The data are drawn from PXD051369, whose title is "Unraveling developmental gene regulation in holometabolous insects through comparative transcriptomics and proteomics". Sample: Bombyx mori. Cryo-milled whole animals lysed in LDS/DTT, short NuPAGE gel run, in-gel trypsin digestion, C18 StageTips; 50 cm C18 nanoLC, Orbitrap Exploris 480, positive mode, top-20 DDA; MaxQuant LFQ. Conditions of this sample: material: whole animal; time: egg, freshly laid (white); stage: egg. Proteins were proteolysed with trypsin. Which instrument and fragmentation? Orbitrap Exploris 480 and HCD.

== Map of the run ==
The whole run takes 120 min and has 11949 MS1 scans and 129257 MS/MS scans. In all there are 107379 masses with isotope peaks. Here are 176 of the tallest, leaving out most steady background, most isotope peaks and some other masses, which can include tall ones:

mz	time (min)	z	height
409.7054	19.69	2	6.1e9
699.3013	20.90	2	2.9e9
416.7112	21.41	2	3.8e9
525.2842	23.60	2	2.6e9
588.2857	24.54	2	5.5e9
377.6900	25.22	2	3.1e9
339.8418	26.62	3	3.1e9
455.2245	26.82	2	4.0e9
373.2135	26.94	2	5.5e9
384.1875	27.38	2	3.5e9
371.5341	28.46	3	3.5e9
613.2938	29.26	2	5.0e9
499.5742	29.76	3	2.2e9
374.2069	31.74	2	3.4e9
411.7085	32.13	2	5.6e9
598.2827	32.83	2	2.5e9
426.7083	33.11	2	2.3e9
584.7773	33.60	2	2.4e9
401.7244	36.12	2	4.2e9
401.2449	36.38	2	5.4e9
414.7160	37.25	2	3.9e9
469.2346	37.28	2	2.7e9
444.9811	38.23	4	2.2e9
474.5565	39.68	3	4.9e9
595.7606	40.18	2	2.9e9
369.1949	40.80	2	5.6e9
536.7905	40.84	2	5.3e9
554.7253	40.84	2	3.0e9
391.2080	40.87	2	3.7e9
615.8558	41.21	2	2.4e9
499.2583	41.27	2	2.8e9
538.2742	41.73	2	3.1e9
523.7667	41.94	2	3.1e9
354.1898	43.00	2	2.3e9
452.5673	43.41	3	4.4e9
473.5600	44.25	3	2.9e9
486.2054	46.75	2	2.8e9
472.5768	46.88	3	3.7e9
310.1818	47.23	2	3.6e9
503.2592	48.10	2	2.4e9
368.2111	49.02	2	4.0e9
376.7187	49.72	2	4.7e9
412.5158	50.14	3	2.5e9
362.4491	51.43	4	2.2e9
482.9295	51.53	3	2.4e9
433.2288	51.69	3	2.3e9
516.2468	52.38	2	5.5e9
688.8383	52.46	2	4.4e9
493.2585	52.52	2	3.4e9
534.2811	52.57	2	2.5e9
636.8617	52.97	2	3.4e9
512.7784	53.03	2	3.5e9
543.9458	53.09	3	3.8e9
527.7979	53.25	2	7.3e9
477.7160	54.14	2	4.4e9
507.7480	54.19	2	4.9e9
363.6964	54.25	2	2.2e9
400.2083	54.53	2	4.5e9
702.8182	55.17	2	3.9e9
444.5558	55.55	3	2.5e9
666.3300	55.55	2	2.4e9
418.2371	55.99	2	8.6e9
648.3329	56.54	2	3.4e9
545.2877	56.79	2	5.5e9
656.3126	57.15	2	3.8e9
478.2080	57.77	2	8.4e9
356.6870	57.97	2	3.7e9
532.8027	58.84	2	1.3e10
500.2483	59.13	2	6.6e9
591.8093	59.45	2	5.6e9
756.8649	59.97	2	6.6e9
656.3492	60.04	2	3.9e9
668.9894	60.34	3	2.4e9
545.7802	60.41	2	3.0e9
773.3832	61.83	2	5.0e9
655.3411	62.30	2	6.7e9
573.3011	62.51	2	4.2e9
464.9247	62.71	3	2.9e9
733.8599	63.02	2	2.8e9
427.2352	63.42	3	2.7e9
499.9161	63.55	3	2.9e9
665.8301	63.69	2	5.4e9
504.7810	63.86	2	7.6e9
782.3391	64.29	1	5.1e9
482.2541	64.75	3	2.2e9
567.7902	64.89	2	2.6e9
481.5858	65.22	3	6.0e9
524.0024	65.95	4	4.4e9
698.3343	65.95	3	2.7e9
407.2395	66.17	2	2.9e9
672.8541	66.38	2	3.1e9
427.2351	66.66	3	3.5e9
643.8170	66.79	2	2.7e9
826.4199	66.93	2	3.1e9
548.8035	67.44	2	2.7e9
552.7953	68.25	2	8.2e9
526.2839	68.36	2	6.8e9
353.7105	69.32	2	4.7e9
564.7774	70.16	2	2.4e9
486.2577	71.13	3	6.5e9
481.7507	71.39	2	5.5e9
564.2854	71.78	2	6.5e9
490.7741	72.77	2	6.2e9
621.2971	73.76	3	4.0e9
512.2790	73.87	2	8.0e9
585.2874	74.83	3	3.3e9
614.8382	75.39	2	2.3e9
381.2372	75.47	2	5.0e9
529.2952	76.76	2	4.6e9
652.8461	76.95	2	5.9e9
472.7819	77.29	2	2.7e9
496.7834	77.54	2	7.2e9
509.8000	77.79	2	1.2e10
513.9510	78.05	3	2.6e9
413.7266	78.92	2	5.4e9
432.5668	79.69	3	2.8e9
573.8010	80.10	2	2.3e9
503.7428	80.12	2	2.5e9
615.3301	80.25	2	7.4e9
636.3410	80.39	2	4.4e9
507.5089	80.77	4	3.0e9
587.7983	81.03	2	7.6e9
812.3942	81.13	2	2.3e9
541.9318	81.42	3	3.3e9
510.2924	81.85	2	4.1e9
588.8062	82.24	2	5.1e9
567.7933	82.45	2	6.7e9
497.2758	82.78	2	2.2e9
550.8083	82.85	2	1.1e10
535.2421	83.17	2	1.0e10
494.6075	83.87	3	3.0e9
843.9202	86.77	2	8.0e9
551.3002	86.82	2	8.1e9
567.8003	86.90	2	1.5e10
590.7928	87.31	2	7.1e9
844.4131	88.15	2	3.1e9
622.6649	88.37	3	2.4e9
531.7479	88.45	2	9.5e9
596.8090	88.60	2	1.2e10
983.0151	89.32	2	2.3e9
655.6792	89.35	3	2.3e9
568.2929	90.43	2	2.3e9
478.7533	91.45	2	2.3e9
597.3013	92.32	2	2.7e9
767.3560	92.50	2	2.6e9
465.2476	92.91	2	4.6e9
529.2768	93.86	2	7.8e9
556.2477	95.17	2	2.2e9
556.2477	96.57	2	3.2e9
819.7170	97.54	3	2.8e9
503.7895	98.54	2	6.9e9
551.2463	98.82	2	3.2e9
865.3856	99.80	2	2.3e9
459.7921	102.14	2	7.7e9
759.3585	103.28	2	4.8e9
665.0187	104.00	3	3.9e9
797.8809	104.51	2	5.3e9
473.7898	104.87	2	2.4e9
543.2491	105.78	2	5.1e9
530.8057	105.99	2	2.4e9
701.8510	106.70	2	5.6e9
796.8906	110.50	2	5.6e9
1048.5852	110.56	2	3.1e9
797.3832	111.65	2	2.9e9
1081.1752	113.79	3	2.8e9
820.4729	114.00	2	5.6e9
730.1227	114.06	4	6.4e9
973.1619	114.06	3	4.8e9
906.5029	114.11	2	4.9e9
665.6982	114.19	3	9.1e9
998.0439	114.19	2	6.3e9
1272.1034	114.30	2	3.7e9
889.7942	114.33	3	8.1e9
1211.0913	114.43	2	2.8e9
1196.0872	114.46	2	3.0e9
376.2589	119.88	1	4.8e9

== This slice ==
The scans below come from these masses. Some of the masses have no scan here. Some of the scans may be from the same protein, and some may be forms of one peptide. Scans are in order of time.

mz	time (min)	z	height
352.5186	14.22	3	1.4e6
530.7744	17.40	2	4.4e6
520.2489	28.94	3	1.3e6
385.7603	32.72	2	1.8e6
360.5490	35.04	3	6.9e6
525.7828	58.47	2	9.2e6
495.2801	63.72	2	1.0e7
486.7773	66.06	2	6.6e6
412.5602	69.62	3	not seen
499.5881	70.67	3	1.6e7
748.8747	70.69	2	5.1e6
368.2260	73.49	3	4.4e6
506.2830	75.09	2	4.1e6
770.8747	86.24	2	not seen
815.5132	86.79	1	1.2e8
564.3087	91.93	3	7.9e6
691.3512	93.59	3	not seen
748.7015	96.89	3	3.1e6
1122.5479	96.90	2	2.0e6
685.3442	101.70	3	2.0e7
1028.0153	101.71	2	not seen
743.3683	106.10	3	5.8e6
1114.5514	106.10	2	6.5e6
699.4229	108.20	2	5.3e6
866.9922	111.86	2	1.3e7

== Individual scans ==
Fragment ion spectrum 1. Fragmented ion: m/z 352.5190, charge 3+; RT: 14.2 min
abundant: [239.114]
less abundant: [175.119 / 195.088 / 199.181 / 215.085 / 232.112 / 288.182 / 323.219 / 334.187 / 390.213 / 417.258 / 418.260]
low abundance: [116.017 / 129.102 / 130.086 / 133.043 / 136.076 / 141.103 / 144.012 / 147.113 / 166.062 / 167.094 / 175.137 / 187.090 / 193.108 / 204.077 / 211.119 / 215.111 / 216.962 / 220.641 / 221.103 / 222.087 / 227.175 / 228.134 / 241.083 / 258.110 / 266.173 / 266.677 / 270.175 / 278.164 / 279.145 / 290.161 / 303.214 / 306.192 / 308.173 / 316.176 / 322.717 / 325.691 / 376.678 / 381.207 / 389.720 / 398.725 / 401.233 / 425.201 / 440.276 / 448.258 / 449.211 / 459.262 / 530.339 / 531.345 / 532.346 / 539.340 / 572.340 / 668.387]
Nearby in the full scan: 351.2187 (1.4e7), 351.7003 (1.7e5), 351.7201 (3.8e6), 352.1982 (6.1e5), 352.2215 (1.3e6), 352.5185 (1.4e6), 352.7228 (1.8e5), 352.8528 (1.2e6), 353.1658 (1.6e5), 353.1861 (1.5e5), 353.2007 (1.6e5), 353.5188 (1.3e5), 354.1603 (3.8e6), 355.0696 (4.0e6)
First choice: C[Carbamidomethyl]VQEVHKR
Certainty: confident, 99%
Next best: none
Source protein: Proteasome subunit beta (A0A8R2ALT7)
Identified fragments:
133.043 a1
175.119 y1
220.641 y3^2
232.112 a2
270.175 y4^2
303.214 y2
325.691 y5-H2O^2
389.720 y6-H2O^2
390.213 y6-NH3^2
398.725 y6^2
440.276 y3
448.258 y7^2
539.340 y4
668.387 y5

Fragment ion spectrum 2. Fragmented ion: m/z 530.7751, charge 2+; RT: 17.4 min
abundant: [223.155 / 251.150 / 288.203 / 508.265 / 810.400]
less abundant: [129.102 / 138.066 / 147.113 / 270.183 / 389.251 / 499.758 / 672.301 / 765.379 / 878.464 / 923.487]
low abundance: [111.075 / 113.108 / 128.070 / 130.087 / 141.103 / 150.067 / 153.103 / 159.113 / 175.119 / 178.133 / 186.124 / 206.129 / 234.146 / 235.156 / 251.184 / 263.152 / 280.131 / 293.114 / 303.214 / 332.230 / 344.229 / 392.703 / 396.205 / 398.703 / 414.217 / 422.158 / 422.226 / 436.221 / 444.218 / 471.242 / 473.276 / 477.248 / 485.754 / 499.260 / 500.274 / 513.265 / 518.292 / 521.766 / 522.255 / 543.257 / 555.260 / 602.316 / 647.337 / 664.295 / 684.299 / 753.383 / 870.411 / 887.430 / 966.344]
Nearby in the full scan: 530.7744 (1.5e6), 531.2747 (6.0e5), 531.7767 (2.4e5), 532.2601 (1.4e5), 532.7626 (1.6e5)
First choice: QREEEKNK
Certainty: tentative, 50%
Next best: none
Source protein: C2H2-type domain-containing protein (100379594, A0A8R2HNB6), if the peptide is right
Identified fragments:
129.102 y1-H2O
130.087 y1-NH3
147.113 y1
389.251 y3
396.205 b3-H2O
414.217 b3
500.274 y4-H2O
518.292 y4
521.766 precursor-H2O^2
522.255 precursor-NH3^2
543.257 b4
647.337 y5
672.301 b5

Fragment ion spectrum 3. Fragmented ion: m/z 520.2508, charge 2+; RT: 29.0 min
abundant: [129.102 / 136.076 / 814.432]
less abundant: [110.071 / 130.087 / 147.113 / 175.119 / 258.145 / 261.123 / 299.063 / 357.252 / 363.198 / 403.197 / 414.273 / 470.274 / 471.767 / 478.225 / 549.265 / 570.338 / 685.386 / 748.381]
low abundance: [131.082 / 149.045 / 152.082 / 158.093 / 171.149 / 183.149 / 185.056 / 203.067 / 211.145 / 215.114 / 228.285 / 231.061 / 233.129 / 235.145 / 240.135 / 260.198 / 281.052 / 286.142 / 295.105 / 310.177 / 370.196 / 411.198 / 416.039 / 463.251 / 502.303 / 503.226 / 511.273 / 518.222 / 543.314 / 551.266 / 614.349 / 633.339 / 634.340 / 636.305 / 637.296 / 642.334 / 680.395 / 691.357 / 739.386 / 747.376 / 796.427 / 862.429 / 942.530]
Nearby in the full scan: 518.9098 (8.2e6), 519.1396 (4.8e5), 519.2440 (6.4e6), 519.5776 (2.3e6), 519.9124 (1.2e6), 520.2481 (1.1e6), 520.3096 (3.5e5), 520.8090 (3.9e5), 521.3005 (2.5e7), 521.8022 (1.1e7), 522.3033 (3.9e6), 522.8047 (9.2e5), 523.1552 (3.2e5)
First choice: DDEEKIYK
Certainty: tentative, 60%
Next best: none
Source protein: Proteasome subunit beta (A0A8R2ALT7), if the peptide is right
Identified fragments:
129.102 y1-H2O
130.087 y1-NH3
136.076 imm Y
147.113 y1
203.067 a2
231.061 b2
310.177 y2
680.395 y5

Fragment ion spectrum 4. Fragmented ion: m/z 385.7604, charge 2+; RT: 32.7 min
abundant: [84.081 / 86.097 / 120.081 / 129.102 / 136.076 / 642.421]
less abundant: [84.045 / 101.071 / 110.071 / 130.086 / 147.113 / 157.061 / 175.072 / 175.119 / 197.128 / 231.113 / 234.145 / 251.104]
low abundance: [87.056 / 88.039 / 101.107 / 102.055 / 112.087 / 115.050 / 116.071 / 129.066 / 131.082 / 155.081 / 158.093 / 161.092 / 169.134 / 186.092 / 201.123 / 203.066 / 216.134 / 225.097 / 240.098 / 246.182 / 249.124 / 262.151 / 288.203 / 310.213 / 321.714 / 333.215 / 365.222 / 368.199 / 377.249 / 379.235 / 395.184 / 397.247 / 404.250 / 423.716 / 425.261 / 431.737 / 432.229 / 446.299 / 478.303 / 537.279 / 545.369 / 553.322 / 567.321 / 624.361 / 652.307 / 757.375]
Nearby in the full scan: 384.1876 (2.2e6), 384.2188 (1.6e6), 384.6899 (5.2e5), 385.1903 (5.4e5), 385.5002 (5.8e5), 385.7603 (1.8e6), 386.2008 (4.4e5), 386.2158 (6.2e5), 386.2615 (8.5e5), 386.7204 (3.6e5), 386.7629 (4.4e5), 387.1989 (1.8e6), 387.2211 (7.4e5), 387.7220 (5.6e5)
First choice: KPISVVK
Certainty: leaning, 70%
Next best: PKVSLVK (doubtful, 10%)
The evidence is split between these peptides.
Source protein: Sugar phosphate exchanger 3 (A0A8R2AP32), if the peptide is right
Identified fragments, assuming the first:
84.081 imm K-NH3
86.097 imm L/I
101.107 a1
129.102 y1-H2O
130.086 y1-NH3
147.113 y1
246.182 y2
321.714 y6^2
377.249 precursor-NH3^2
545.369 y5
642.421 y6

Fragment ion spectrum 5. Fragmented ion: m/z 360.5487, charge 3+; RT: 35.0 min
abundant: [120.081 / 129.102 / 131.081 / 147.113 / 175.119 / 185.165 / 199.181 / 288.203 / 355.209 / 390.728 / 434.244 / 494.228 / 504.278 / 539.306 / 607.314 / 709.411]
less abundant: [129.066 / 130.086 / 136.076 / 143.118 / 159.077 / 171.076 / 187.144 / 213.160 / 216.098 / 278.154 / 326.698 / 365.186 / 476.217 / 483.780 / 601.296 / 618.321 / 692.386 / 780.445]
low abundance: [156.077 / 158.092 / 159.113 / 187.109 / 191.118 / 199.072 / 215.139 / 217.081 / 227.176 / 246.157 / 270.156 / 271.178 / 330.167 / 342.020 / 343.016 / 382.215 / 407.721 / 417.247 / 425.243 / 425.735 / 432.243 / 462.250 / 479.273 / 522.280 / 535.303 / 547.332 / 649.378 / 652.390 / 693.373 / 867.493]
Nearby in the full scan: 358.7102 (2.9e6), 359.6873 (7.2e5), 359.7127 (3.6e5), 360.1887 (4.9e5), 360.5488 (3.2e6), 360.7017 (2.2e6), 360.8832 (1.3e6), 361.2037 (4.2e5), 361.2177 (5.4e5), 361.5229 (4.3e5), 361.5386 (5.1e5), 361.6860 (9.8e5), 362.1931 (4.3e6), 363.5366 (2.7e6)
First choice: LVGVTAQHVR
Certainty: tentative, 40%
Next best: none
Source protein: Protein kinase domain-containing protein (A0A8R2HSI3), if the peptide is right
Identified fragments:
158.092 y1-NH3
175.119 y1
185.165 a2
213.160 b2
270.156 y4^2
425.243 y8-H2O^2
425.735 y8-NH3^2
434.244 y8^2
483.780 y9^2
522.280 y4-NH3
539.306 y4
693.373 y6-H2O

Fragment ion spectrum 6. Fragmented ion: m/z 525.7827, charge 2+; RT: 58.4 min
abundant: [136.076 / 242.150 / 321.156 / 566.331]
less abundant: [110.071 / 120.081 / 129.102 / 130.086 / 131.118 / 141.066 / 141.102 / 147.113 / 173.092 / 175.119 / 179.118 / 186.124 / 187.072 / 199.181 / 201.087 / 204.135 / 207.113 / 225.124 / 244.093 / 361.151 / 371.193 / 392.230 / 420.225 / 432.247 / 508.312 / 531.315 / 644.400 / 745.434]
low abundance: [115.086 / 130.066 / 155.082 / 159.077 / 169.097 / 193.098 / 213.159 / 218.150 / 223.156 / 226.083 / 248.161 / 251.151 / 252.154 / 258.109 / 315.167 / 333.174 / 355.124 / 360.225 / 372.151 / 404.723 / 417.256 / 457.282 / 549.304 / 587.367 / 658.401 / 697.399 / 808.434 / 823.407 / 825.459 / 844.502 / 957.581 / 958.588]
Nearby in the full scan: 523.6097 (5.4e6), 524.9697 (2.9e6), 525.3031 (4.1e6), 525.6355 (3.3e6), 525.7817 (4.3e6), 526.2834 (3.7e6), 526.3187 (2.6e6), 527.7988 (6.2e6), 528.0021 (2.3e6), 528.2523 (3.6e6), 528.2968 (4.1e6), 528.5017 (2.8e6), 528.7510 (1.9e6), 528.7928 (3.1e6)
First choice: no confident match

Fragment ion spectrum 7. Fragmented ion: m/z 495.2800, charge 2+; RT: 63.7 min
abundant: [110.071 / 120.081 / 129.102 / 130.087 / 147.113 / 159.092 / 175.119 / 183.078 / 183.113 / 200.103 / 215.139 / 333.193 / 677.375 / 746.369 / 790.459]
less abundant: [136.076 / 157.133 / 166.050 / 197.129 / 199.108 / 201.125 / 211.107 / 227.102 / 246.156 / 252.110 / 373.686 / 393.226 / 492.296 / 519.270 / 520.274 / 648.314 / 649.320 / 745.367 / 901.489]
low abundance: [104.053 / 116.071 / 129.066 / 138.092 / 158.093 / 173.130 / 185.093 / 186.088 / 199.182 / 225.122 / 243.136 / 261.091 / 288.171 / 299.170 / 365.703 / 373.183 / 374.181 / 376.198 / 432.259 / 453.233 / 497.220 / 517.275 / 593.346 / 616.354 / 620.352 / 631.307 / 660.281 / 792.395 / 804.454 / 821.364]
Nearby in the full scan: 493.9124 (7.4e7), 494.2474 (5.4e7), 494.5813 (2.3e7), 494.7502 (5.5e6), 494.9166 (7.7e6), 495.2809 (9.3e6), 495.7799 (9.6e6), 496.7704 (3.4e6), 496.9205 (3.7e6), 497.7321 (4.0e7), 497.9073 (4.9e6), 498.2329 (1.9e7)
First choice: AQLGQVFAR
Certainty: confident, 99%
Next best: none
Source protein: GrpE protein homolog (101745958, A0A8R1WH27)
Identified fragments:
120.081 imm F
158.093 y1-NH3
175.119 y1
183.078 b2-NH3
200.103 b2
246.156 y2
299.170 int(QLG)
376.198 y3-NH3
393.226 y3
492.296 y4
620.352 y5
677.375 y6
790.459 y7
901.489 y8-NH3

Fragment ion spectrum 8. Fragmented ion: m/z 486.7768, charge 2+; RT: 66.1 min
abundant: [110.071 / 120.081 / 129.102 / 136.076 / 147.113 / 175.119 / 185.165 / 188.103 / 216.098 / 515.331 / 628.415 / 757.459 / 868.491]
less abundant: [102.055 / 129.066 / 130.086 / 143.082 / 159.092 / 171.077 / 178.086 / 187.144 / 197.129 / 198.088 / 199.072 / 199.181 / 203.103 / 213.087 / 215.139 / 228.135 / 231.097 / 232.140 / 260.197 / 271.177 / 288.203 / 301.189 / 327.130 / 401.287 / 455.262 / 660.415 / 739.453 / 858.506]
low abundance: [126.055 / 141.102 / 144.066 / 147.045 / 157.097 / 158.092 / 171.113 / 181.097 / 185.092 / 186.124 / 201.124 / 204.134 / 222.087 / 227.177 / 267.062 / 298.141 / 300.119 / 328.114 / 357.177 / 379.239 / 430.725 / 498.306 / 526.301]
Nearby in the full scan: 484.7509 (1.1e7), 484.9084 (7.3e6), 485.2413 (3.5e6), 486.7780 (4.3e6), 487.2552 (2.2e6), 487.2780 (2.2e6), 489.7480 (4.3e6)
First choice: NTEINILR
Certainty: confident, 99%
Next best: none
Source protein: Protein kinase domain-containing protein (A0A8R2HSI3)
Identified fragments:
102.055 imm E
158.092 y1-NH3
175.119 y1
188.103 a2
198.088 b2-H2O
199.072 b2-NH3
199.181 int(IL-CO)
203.103 int(TE-CO)
213.087 int(TE-H2O)
216.098 b2
227.177 int(IL)
228.135 int(IN)
231.097 int(TE)
271.177 y2-NH3
288.203 y2
327.130 b3-H2O
328.114 b3-NH3
357.177 int(EIN)
401.287 y3
498.306 y4-NH3
515.331 y4
628.415 y5
739.453 y6-H2O
757.459 y6
858.506 y7

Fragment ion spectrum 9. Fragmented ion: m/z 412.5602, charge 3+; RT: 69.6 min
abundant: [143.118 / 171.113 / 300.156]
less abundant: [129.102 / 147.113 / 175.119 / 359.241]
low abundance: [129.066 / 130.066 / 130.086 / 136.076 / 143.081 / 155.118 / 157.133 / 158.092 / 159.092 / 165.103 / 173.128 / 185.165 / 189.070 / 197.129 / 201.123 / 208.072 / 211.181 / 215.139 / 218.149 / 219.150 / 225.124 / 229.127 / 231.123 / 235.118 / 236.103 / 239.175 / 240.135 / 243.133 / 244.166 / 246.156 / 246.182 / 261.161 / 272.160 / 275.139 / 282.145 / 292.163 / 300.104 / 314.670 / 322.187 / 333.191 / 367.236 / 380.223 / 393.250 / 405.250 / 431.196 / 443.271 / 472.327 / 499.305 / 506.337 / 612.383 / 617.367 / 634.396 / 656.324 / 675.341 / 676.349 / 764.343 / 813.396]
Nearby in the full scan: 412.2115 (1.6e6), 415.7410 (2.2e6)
First choice: YKIEDDLLAR
Certainty: fairly confident, 90%
Next best: none
Source protein: Protein kinase domain-containing protein (A0A8R2HSI3)
Identified fragments:
136.076 imm Y
158.092 y1-NH3
175.119 y1
229.127 y2-NH3
246.156 y2
275.139 b2-NH3
292.163 b2
359.241 y3
405.250 b3
472.327 y4
764.343 b6

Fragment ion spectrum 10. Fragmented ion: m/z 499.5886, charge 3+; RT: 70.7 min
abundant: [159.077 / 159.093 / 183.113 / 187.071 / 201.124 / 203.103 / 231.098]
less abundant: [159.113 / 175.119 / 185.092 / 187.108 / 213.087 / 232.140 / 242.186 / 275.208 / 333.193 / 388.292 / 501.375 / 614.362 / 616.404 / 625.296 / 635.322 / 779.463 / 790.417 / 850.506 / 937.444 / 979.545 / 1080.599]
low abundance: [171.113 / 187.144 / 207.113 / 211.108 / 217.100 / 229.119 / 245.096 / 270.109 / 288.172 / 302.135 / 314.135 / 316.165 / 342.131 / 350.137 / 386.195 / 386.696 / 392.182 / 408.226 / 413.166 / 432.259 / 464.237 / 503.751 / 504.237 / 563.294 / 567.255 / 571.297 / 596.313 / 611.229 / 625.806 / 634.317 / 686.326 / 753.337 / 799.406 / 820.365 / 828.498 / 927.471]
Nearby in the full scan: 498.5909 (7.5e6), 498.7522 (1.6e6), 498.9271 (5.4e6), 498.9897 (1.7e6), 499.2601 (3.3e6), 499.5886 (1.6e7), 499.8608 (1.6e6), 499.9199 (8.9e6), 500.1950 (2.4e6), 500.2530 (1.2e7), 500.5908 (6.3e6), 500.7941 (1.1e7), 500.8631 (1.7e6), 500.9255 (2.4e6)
First choice: DATETEAYDILKK
Certainty: confident, 99%
Next best: none
Source protein: Proteasome subunit beta (A0A8R2ALT7)
Identified fragments:
159.077 a2
187.071 b2
270.109 b3-H2O
275.208 y2
302.135 int(ATE)
350.137 int(AYD)
388.292 y3
392.182 int(YDI)
501.375 y4
596.313 y10-H2O^2
616.404 y5
779.463 y6
850.506 y7
979.545 y8
1080.599 y9

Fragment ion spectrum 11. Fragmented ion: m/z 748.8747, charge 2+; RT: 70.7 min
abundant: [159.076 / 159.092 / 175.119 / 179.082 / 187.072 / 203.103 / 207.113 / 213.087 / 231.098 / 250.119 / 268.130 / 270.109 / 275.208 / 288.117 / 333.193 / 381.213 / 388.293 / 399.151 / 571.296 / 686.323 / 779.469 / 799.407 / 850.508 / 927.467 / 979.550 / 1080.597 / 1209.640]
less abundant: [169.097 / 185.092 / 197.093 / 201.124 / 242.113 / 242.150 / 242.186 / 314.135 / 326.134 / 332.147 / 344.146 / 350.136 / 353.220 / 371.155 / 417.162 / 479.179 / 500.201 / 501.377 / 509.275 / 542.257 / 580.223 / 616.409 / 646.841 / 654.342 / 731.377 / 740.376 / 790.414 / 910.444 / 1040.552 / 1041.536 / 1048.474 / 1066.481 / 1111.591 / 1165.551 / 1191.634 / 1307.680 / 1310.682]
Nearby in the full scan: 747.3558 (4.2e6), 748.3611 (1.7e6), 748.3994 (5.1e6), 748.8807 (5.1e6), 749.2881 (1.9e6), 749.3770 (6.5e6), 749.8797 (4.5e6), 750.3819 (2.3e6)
The same neutral mass as scan 10, in a different charge state and at about the same time. Recurring here: scan 10's y2, y3, y4, y5, y6, y7, y8 and y9.
First choice: DATETEAYDILKK
Certainty: confident, 99%
Next best: none
Source protein: Proteasome subunit beta (A0A8R2ALT7)
Identified fragments:
159.076 a2
187.072 b2
270.109 b3-H2O
275.208 y2
288.117 b3
314.135 int(TET-H2O)
332.147 int(TET)
350.136 int(AYD)
388.293 y3
399.151 b4-H2O
417.162 b4
479.179 int(EAYD)
500.201 b5-H2O
501.377 y4
616.409 y5
646.841 y11-H2O^2
779.469 y6
850.508 y7
979.550 y8
1080.597 y9
1191.634 y10-H2O
1209.640 y10
1310.682 y11
Likely interfering peptide: EVDINHGDSVVWK (2+), giving y2 333.193, b3 344.146, y7 790.414, y8 927.467, b10 1066.481, b11 1165.551

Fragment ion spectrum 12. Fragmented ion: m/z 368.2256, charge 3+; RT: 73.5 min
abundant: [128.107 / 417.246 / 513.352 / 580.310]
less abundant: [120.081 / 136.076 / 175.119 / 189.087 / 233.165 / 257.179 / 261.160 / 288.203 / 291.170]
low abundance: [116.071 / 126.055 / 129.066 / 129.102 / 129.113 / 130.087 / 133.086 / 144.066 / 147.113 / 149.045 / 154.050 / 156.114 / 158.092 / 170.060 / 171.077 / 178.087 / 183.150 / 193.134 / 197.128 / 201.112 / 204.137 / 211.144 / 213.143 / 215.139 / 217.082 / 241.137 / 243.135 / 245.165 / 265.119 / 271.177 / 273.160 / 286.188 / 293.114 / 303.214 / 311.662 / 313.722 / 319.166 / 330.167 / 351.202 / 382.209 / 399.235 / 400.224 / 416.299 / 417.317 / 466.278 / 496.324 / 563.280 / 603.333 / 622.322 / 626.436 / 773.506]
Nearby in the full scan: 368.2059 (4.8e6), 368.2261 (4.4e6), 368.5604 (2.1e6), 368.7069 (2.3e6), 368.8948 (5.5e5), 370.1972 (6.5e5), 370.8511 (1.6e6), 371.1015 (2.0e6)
First choice: SEIFIPIKR
Certainty: confident, 99%
Next best: none
Source protein: Protein kinase domain-containing protein (A0A8R2HSI3)
Identified fragments:
120.081 imm F
129.113 imm R
158.092 y1-NH3
175.119 y1
189.087 a2
217.082 b2
257.179 y4^2
286.188 y2-NH3
303.214 y2
313.722 y5^2
330.167 b3
416.299 y3
496.324 y4-NH3
513.352 y4
626.436 y5
773.506 y6

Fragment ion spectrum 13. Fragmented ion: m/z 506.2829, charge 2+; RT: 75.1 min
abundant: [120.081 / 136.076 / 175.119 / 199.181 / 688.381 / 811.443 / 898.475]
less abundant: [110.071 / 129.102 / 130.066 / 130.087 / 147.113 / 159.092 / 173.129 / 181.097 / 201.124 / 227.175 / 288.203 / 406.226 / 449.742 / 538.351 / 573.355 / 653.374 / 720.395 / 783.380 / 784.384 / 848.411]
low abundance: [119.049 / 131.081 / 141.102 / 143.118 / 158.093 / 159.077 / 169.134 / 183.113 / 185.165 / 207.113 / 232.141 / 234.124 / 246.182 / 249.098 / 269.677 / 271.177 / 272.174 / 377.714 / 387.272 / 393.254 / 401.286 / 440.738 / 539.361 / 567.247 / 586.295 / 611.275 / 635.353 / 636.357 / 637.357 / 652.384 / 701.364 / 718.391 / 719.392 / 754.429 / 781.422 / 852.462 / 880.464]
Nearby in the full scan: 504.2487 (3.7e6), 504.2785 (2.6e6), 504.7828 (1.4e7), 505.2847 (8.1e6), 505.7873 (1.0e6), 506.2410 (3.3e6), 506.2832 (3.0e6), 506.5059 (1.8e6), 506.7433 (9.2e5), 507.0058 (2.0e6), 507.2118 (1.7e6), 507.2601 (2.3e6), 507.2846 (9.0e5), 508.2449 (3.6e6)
First choice: ISHASDLLR
Certainty: fairly confident, 95%
Next best: none
Source protein: Alpha-1,4-N-acetylglucosaminyltransferase (A0A8R1WS47)
Identified fragments:
110.071 imm H
158.093 y1-NH3
173.129 a2
175.119 y1
183.113 b2-H2O
201.124 b2
271.177 y2-NH3
288.203 y2
401.286 y3
406.226 y7^2
440.738 y8-H2O^2
449.742 y8^2
611.275 b6
811.443 y7
880.464 y8-H2O
898.475 y8
Likely interfering peptide: YC[Carbamidomethyl]DWVLR (2+), giving y3 387.272, y4 573.355, y5 688.381, y6 848.411

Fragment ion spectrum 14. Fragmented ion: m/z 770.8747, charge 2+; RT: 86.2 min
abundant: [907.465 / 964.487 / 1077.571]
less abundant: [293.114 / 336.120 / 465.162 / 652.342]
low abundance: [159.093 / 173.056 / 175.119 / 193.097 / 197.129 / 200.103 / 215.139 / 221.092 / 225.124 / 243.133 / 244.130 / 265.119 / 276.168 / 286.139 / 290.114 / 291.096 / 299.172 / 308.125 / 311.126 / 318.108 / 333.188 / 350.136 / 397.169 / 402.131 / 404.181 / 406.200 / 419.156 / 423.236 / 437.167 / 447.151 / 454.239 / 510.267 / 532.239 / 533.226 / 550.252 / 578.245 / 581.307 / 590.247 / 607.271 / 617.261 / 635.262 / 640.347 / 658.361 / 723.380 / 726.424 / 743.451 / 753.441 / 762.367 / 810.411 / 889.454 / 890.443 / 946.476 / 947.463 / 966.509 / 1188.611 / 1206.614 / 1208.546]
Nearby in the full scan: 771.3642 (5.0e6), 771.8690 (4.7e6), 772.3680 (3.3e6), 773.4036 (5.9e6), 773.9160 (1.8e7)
First choice: NGYELGPSAAASFTR
Certainty: confident, 99%
Next best: none
Source protein: Proteasome subunit beta (A0A8R2ALT7)
Identified fragments:
175.119 y1
193.097 int(GY-CO)
215.139 int(EL-CO)
221.092 int(GY)
225.124 int(EL-H2O)
243.133 int(EL)
265.119 int(YE-CO)
276.168 y2
293.114 int(YE)
318.108 b3-NH3
350.136 int(GYE)
406.200 int(YEL)
423.236 y3
447.151 b4-NH3
454.239 y9^2
510.267 y4
581.307 y5
617.261 b6-NH3
652.342 y6
723.380 y7
762.367 precursor-NH3^2
810.411 y8
889.454 y9-H2O
890.443 y9-NH3
907.465 y9
946.476 y10-H2O
947.463 y10-NH3
964.487 y10
1077.571 y11
1188.611 y12-H2O
1206.614 y12

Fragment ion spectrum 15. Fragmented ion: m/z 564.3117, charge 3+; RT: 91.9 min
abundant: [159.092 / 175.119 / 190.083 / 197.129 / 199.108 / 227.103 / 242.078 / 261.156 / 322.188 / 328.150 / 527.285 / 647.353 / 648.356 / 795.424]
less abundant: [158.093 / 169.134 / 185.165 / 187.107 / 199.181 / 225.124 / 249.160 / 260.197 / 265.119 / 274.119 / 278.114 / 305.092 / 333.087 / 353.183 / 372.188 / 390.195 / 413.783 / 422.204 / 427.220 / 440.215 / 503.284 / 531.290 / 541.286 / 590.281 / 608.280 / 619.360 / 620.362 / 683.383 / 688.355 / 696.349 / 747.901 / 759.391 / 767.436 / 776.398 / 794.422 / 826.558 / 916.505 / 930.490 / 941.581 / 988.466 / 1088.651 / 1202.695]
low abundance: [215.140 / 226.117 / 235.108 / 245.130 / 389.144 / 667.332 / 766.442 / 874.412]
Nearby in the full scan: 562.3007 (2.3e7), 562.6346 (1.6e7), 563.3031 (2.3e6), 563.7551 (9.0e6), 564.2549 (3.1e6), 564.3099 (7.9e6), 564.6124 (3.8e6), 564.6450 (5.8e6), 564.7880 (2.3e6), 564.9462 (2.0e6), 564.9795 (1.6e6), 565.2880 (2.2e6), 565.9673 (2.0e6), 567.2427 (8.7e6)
First choice: VPEYNFDSIRPILK
Certainty: fairly confident, 90%
Next best: none
Source protein: Protein kinase domain-containing protein (A0A8R2HSI3)
Identified fragments:
169.134 a2
197.129 b2
260.197 y2
413.783 y7^2
531.290 y13^3
683.383 y11^2
747.901 y12^2
826.558 y7
941.581 y8
1088.651 y9
1202.695 y10

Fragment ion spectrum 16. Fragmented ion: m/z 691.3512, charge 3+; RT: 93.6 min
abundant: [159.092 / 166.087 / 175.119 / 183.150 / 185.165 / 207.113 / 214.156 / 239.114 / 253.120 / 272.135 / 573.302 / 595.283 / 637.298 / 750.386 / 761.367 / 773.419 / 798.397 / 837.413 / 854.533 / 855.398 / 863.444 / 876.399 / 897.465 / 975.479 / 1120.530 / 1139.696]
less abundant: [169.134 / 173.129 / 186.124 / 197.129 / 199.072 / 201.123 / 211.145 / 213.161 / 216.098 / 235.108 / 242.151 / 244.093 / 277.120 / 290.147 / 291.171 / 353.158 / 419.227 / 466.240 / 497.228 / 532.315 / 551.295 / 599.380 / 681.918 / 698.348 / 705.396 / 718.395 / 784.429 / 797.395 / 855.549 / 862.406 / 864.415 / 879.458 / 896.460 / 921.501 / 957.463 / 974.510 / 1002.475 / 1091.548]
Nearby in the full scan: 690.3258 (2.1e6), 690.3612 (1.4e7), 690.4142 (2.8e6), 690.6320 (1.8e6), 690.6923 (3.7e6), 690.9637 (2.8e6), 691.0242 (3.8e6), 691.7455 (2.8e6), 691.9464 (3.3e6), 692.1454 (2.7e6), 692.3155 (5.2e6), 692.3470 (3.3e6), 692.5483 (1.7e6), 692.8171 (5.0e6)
First choice: VPFAAHGYGGYLSLSIM[Oxidation]DR as its M+2 isotope
Certainty: fairly confident, 85%
Next best: none
Source protein: Proteasome subunit beta (A0A8R2ALT7)
Identified fragments:
169.134 a2
175.119 y1
197.129 b2
272.135 y2-H2O
290.147 y2
573.302 y5-CH4SO
637.298 y5
750.386 y6
773.419 y7-CH4SO
837.413 y7
855.398 y16-NH3^2
957.463 b10
1120.530 b11

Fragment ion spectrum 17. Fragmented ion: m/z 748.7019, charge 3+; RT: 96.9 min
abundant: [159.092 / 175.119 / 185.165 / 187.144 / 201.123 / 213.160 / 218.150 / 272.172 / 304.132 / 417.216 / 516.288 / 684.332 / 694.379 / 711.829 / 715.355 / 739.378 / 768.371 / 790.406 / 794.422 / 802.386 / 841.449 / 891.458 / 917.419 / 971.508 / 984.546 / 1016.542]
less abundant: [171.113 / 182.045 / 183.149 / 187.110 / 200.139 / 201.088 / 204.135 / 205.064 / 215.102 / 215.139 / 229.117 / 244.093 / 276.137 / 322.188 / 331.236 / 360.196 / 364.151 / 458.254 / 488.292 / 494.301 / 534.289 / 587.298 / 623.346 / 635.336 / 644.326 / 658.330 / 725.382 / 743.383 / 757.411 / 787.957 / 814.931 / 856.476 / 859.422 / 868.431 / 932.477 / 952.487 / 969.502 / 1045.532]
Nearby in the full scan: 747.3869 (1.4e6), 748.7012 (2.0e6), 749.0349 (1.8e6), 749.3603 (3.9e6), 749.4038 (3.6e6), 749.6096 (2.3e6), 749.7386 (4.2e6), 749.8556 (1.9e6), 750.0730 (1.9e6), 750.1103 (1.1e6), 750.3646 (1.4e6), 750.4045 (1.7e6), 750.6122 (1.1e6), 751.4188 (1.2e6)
First choice: LVM[Oxidation]GVIGDSGDTNQFAEYIAK
Certainty: confident, 99%
Next best: none
Source protein: Proteasome subunit beta (A0A8R2ALT7)
Identified fragments:
185.165 a2
200.139 y2-H2O
201.123 y2-NH3
213.160 b2
218.150 y2
304.132 int(VM[Oxidation]G)
331.236 y3
360.196 b3
364.151 int(AEY)
417.216 b4
488.292 a5
494.301 y4
516.288 b5
623.346 y5
694.379 y6
841.449 y7
952.487 y8-NH3
969.502 y8

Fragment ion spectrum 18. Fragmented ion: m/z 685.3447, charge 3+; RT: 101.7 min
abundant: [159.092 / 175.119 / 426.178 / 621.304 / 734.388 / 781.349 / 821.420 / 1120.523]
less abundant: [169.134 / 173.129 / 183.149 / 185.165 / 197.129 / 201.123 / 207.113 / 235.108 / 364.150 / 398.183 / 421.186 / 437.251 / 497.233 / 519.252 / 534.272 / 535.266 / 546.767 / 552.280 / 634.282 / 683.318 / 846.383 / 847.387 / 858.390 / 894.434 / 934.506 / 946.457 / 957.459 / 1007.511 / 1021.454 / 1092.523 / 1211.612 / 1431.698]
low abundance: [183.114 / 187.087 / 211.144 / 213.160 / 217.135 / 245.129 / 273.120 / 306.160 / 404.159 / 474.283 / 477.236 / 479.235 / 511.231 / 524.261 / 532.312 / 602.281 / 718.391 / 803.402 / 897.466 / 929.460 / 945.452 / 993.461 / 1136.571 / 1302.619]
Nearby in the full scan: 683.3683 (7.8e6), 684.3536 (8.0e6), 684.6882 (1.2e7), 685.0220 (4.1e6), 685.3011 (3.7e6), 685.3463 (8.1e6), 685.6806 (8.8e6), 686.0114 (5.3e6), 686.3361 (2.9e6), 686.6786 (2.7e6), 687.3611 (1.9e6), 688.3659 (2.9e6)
First choice: VPFAAHGYGGYLSLSIMDR
Certainty: confident, 99%
Next best: none
Source protein: Proteasome subunit beta (A0A8R2ALT7)
Identified fragments:
169.134 a2
173.129 int(LS-CO)
175.119 y1
183.114 int(LS-H2O)
197.129 b2
201.123 int(LS)
217.135 int(PF-CO)
245.129 int(PF)
273.120 y2-NH3
404.159 y3-NH3
421.186 y3
479.235 b10^2
524.261 int(PFAAH)
534.272 y4
621.304 y5
734.388 y6
821.420 y7
929.460 y17^2
934.506 y8
957.459 b10
1092.523 a11
1120.523 b11
1136.571 y10-H2O
1211.612 y11
1302.619 b13-H2O
1431.698 y13
Likely interfering peptide: SFELLFDAEGSR (2+), giving b2 235.108, b3 364.150, b4 477.236, y5 519.252, y6 634.282, y7 781.349, y8 894.434, y9 1007.511

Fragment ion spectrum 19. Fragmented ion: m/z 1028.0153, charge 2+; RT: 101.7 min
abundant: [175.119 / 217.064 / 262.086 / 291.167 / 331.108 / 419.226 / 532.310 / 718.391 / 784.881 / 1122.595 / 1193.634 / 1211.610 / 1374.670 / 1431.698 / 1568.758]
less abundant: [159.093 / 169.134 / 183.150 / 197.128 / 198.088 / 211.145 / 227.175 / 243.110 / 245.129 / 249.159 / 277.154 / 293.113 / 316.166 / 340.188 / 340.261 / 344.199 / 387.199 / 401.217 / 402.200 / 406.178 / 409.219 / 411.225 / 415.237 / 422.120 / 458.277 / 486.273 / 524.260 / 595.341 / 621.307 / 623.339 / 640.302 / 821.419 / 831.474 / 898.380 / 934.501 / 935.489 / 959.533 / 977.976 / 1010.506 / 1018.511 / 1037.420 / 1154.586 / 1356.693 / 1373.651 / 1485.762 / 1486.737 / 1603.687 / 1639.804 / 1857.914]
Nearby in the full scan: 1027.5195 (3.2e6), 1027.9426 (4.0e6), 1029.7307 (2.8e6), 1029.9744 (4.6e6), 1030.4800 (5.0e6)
First choice: VPFAAHGYGGYLSLSIMDR as its M+1 isotope
Certainty: confident, 99%
Next best: none
Source protein: Proteasome subunit beta (A0A8R2ALT7)
Identified fragments:
169.134 a2
175.119 y1
197.128 b2
316.166 int(PFA)
344.199 b3
415.237 b4
458.277 a5
486.273 b5
524.260 int(PFAAH)
621.307 y5
623.339 b6
784.881 y14^2
821.419 y7
934.501 y8
977.976 y18^2
1018.511 precursor-H2O^2
1154.586 y10
1211.610 y11
1374.670 y12
1431.698 y13
1568.758 y14
1639.804 y15
1857.914 y17

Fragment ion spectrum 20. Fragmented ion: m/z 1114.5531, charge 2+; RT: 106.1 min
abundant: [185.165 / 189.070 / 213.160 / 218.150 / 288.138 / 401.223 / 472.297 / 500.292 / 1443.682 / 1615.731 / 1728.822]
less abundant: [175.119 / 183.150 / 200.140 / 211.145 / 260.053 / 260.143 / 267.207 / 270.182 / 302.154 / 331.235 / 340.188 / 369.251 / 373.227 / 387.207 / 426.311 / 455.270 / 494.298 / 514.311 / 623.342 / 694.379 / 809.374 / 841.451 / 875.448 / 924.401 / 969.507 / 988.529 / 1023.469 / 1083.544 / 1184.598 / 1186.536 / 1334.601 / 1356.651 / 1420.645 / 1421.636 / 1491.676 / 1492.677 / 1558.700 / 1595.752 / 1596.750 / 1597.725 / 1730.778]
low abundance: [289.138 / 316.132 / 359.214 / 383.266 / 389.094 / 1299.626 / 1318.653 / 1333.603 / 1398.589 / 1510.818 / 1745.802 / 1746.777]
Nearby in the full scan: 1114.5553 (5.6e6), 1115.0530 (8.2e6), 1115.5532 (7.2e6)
Compared with scan 17, the neutral mass is about 15.99 Da lighter. Recurring here: scan 17's b2, y2, y3, y4, y5, y6, y7 and y8. Moved by the same mass: that scan's b4 to 401.223, b5 to 500.292.
First choice: LVMGVIGDSGDTNQFAEYIAK
Certainty: confident, 99%
Next best: none
Source protein: Proteasome subunit beta (A0A8R2ALT7)
Identified fragments:
185.165 a2
189.070 int(MG)
200.140 y2-H2O
213.160 b2
218.150 y2
270.182 int(GVI)
288.138 int(VMG)
331.235 y3
373.227 a4
387.207 int(VMGV)
401.223 b4
472.297 a5
494.298 y4
500.292 b5
623.342 y5
694.379 y6
841.451 y7
969.507 y8
1083.544 y9
1184.598 y10
1299.626 y11
1356.651 y12
1443.682 y13
1558.700 y14
1597.725 y15-H2O
1615.731 y15
1728.822 y16

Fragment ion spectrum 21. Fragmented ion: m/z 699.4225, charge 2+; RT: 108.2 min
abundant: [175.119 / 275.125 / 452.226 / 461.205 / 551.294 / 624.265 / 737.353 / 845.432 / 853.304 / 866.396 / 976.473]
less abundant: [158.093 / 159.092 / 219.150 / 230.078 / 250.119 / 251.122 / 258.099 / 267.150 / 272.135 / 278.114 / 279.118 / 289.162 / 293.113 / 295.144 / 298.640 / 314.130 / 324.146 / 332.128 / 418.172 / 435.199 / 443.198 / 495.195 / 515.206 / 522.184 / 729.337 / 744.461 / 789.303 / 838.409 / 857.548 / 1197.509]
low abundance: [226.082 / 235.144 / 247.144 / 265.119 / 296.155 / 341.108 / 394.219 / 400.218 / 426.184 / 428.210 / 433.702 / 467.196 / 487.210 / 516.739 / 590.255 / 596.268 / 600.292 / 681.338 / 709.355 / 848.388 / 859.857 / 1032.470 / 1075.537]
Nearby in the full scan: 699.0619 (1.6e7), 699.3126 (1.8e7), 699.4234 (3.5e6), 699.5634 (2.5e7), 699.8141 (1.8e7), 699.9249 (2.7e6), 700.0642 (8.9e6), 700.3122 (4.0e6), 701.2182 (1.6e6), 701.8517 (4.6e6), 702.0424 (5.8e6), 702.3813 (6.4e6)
First choice: no peptide assigned

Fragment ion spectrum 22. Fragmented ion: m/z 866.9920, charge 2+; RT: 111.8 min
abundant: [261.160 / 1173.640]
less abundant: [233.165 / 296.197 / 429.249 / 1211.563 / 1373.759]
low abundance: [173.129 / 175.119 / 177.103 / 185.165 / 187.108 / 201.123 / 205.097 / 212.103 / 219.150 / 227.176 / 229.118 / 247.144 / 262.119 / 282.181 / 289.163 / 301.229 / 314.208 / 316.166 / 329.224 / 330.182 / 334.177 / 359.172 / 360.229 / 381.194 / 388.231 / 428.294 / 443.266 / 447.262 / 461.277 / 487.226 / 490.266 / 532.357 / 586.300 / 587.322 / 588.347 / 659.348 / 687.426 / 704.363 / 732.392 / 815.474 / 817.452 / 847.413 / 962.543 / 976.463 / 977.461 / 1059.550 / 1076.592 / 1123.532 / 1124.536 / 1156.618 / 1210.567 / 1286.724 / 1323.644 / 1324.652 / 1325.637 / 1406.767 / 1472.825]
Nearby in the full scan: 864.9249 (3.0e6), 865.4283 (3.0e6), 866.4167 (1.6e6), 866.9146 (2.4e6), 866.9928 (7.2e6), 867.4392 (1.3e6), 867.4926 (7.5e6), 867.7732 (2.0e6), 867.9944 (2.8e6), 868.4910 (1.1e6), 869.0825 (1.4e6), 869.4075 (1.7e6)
First choice: LFVSLPNFQVTVVNR
Certainty: confident, 99%
Next best: none
Source protein: Proteasome subunit beta (A0A8R2ALT7)
Identified fragments:
173.129 int(SL-CO)
175.119 y1
187.108 int(VS)
201.123 int(SL)
212.103 int(PN)
219.150 int(FV-CO)
233.165 a2
247.144 int(FV)
261.160 b2
289.163 y2
316.166 int(FVS-H2O)
334.177 int(FVS)
359.172 int(PNF)
360.229 b3
388.231 y3
429.249 b4-H2O
447.262 b4
586.300 int(PNFQV)
587.322 y10^2
588.347 y5
815.474 y7
962.543 y8
1076.592 y9
1156.618 y10-NH3
1173.640 y10
1286.724 y11
1373.759 y12
1472.825 y13
Likely interfering peptide: GFGFLSFEDEISVER (2+), giving b2 205.097, b3 262.119, y4 490.266, y6 732.392, y7 847.413, y8 976.463, y9 1123.532, y10 1210.567, y11 1323.644

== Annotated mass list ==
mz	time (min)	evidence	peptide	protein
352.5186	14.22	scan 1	C[Carbamidomethyl]VQEVHKR	Proteasome subunit beta (A0A8R2ALT7)
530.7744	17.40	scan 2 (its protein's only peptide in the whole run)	QREEEKNK (uncertain)	C2H2-type domain-containing protein (A0A8R2HNB6), if the peptide is right (rests on one peptide)
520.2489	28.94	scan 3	DDEEKIYK (uncertain)	Proteasome subunit beta (A0A8R2ALT7), if the peptide is right
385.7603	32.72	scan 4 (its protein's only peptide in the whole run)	KPISVVK (uncertain)	Sugar phosphate exchanger 3 (A0A8R2AP32), if the peptide is right (rests on one peptide)
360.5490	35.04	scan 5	LVGVTAQHVR (only a guess)	Protein kinase domain-containing protein (A0A8R2HSI3), if the peptide is right
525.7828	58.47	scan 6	unassigned	-
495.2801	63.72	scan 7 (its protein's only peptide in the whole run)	AQLGQVFAR	GrpE protein homolog (A0A8R1WH27) (rests on one peptide)
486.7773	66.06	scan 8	NTEINILR	Protein kinase domain-containing protein (A0A8R2HSI3)
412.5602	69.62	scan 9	YKIEDDLLAR	Protein kinase domain-containing protein (A0A8R2HSI3)
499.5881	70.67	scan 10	DATETEAYDILKK	Proteasome subunit beta (A0A8R2ALT7)
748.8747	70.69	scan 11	DATETEAYDILKK	Proteasome subunit beta (A0A8R2ALT7)
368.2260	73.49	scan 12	SEIFIPIKR	Protein kinase domain-containing protein (A0A8R2HSI3)
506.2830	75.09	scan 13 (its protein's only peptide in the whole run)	ISHASDLLR	Alpha-1,4-N-acetylglucosaminyltransferase (A0A8R1WS47) (rests on one peptide)
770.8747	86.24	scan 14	NGYELGPSAAASFTR	Proteasome subunit beta (A0A8R2ALT7)
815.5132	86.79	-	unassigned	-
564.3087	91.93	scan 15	VPEYNFDSIRPILK	Protein kinase domain-containing protein (A0A8R2HSI3)
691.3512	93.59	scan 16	VPFAAHGYGGYLSLSIM[Oxidation]DR as its M+2 isotope	Proteasome subunit beta (A0A8R2ALT7)
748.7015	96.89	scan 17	LVM[Oxidation]GVIGDSGDTNQFAEYIAK	Proteasome subunit beta (A0A8R2ALT7)
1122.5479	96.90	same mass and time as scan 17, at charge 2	LVM[Oxidation]GVIGDSGDTNQFAEYIAK	Proteasome subunit beta (A0A8R2ALT7)
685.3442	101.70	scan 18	VPFAAHGYGGYLSLSIMDR	Proteasome subunit beta (A0A8R2ALT7)
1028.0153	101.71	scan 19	VPFAAHGYGGYLSLSIMDR as its M+1 isotope	Proteasome subunit beta (A0A8R2ALT7)
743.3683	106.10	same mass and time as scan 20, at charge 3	LVMGVIGDSGDTNQFAEYIAK	Proteasome subunit beta (A0A8R2ALT7)
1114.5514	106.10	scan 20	LVMGVIGDSGDTNQFAEYIAK	Proteasome subunit beta (A0A8R2ALT7)
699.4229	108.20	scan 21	unassigned	-
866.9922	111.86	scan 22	LFVSLPNFQVTVVNR	Proteasome subunit beta (A0A8R2ALT7)

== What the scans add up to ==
- Scans 1, 10, 11, 14, 16, 17, 18, 19, 20 and 22: 6 peptides of Proteasome subunit beta (A0A8R2ALT7). These scans cover residues 47-67, 76-90, 132-150 and 155-190 of its 205 residues. Scan 3 may belong here too.
- Scans 8, 9, 12 and 15: 4 peptides of Protein kinase domain-containing protein (A0A8R2HSI3). These scans cover residues 341-348, 799-812, 959-968 and 1350-1358 of its 1448 residues. Scan 5 may belong here too.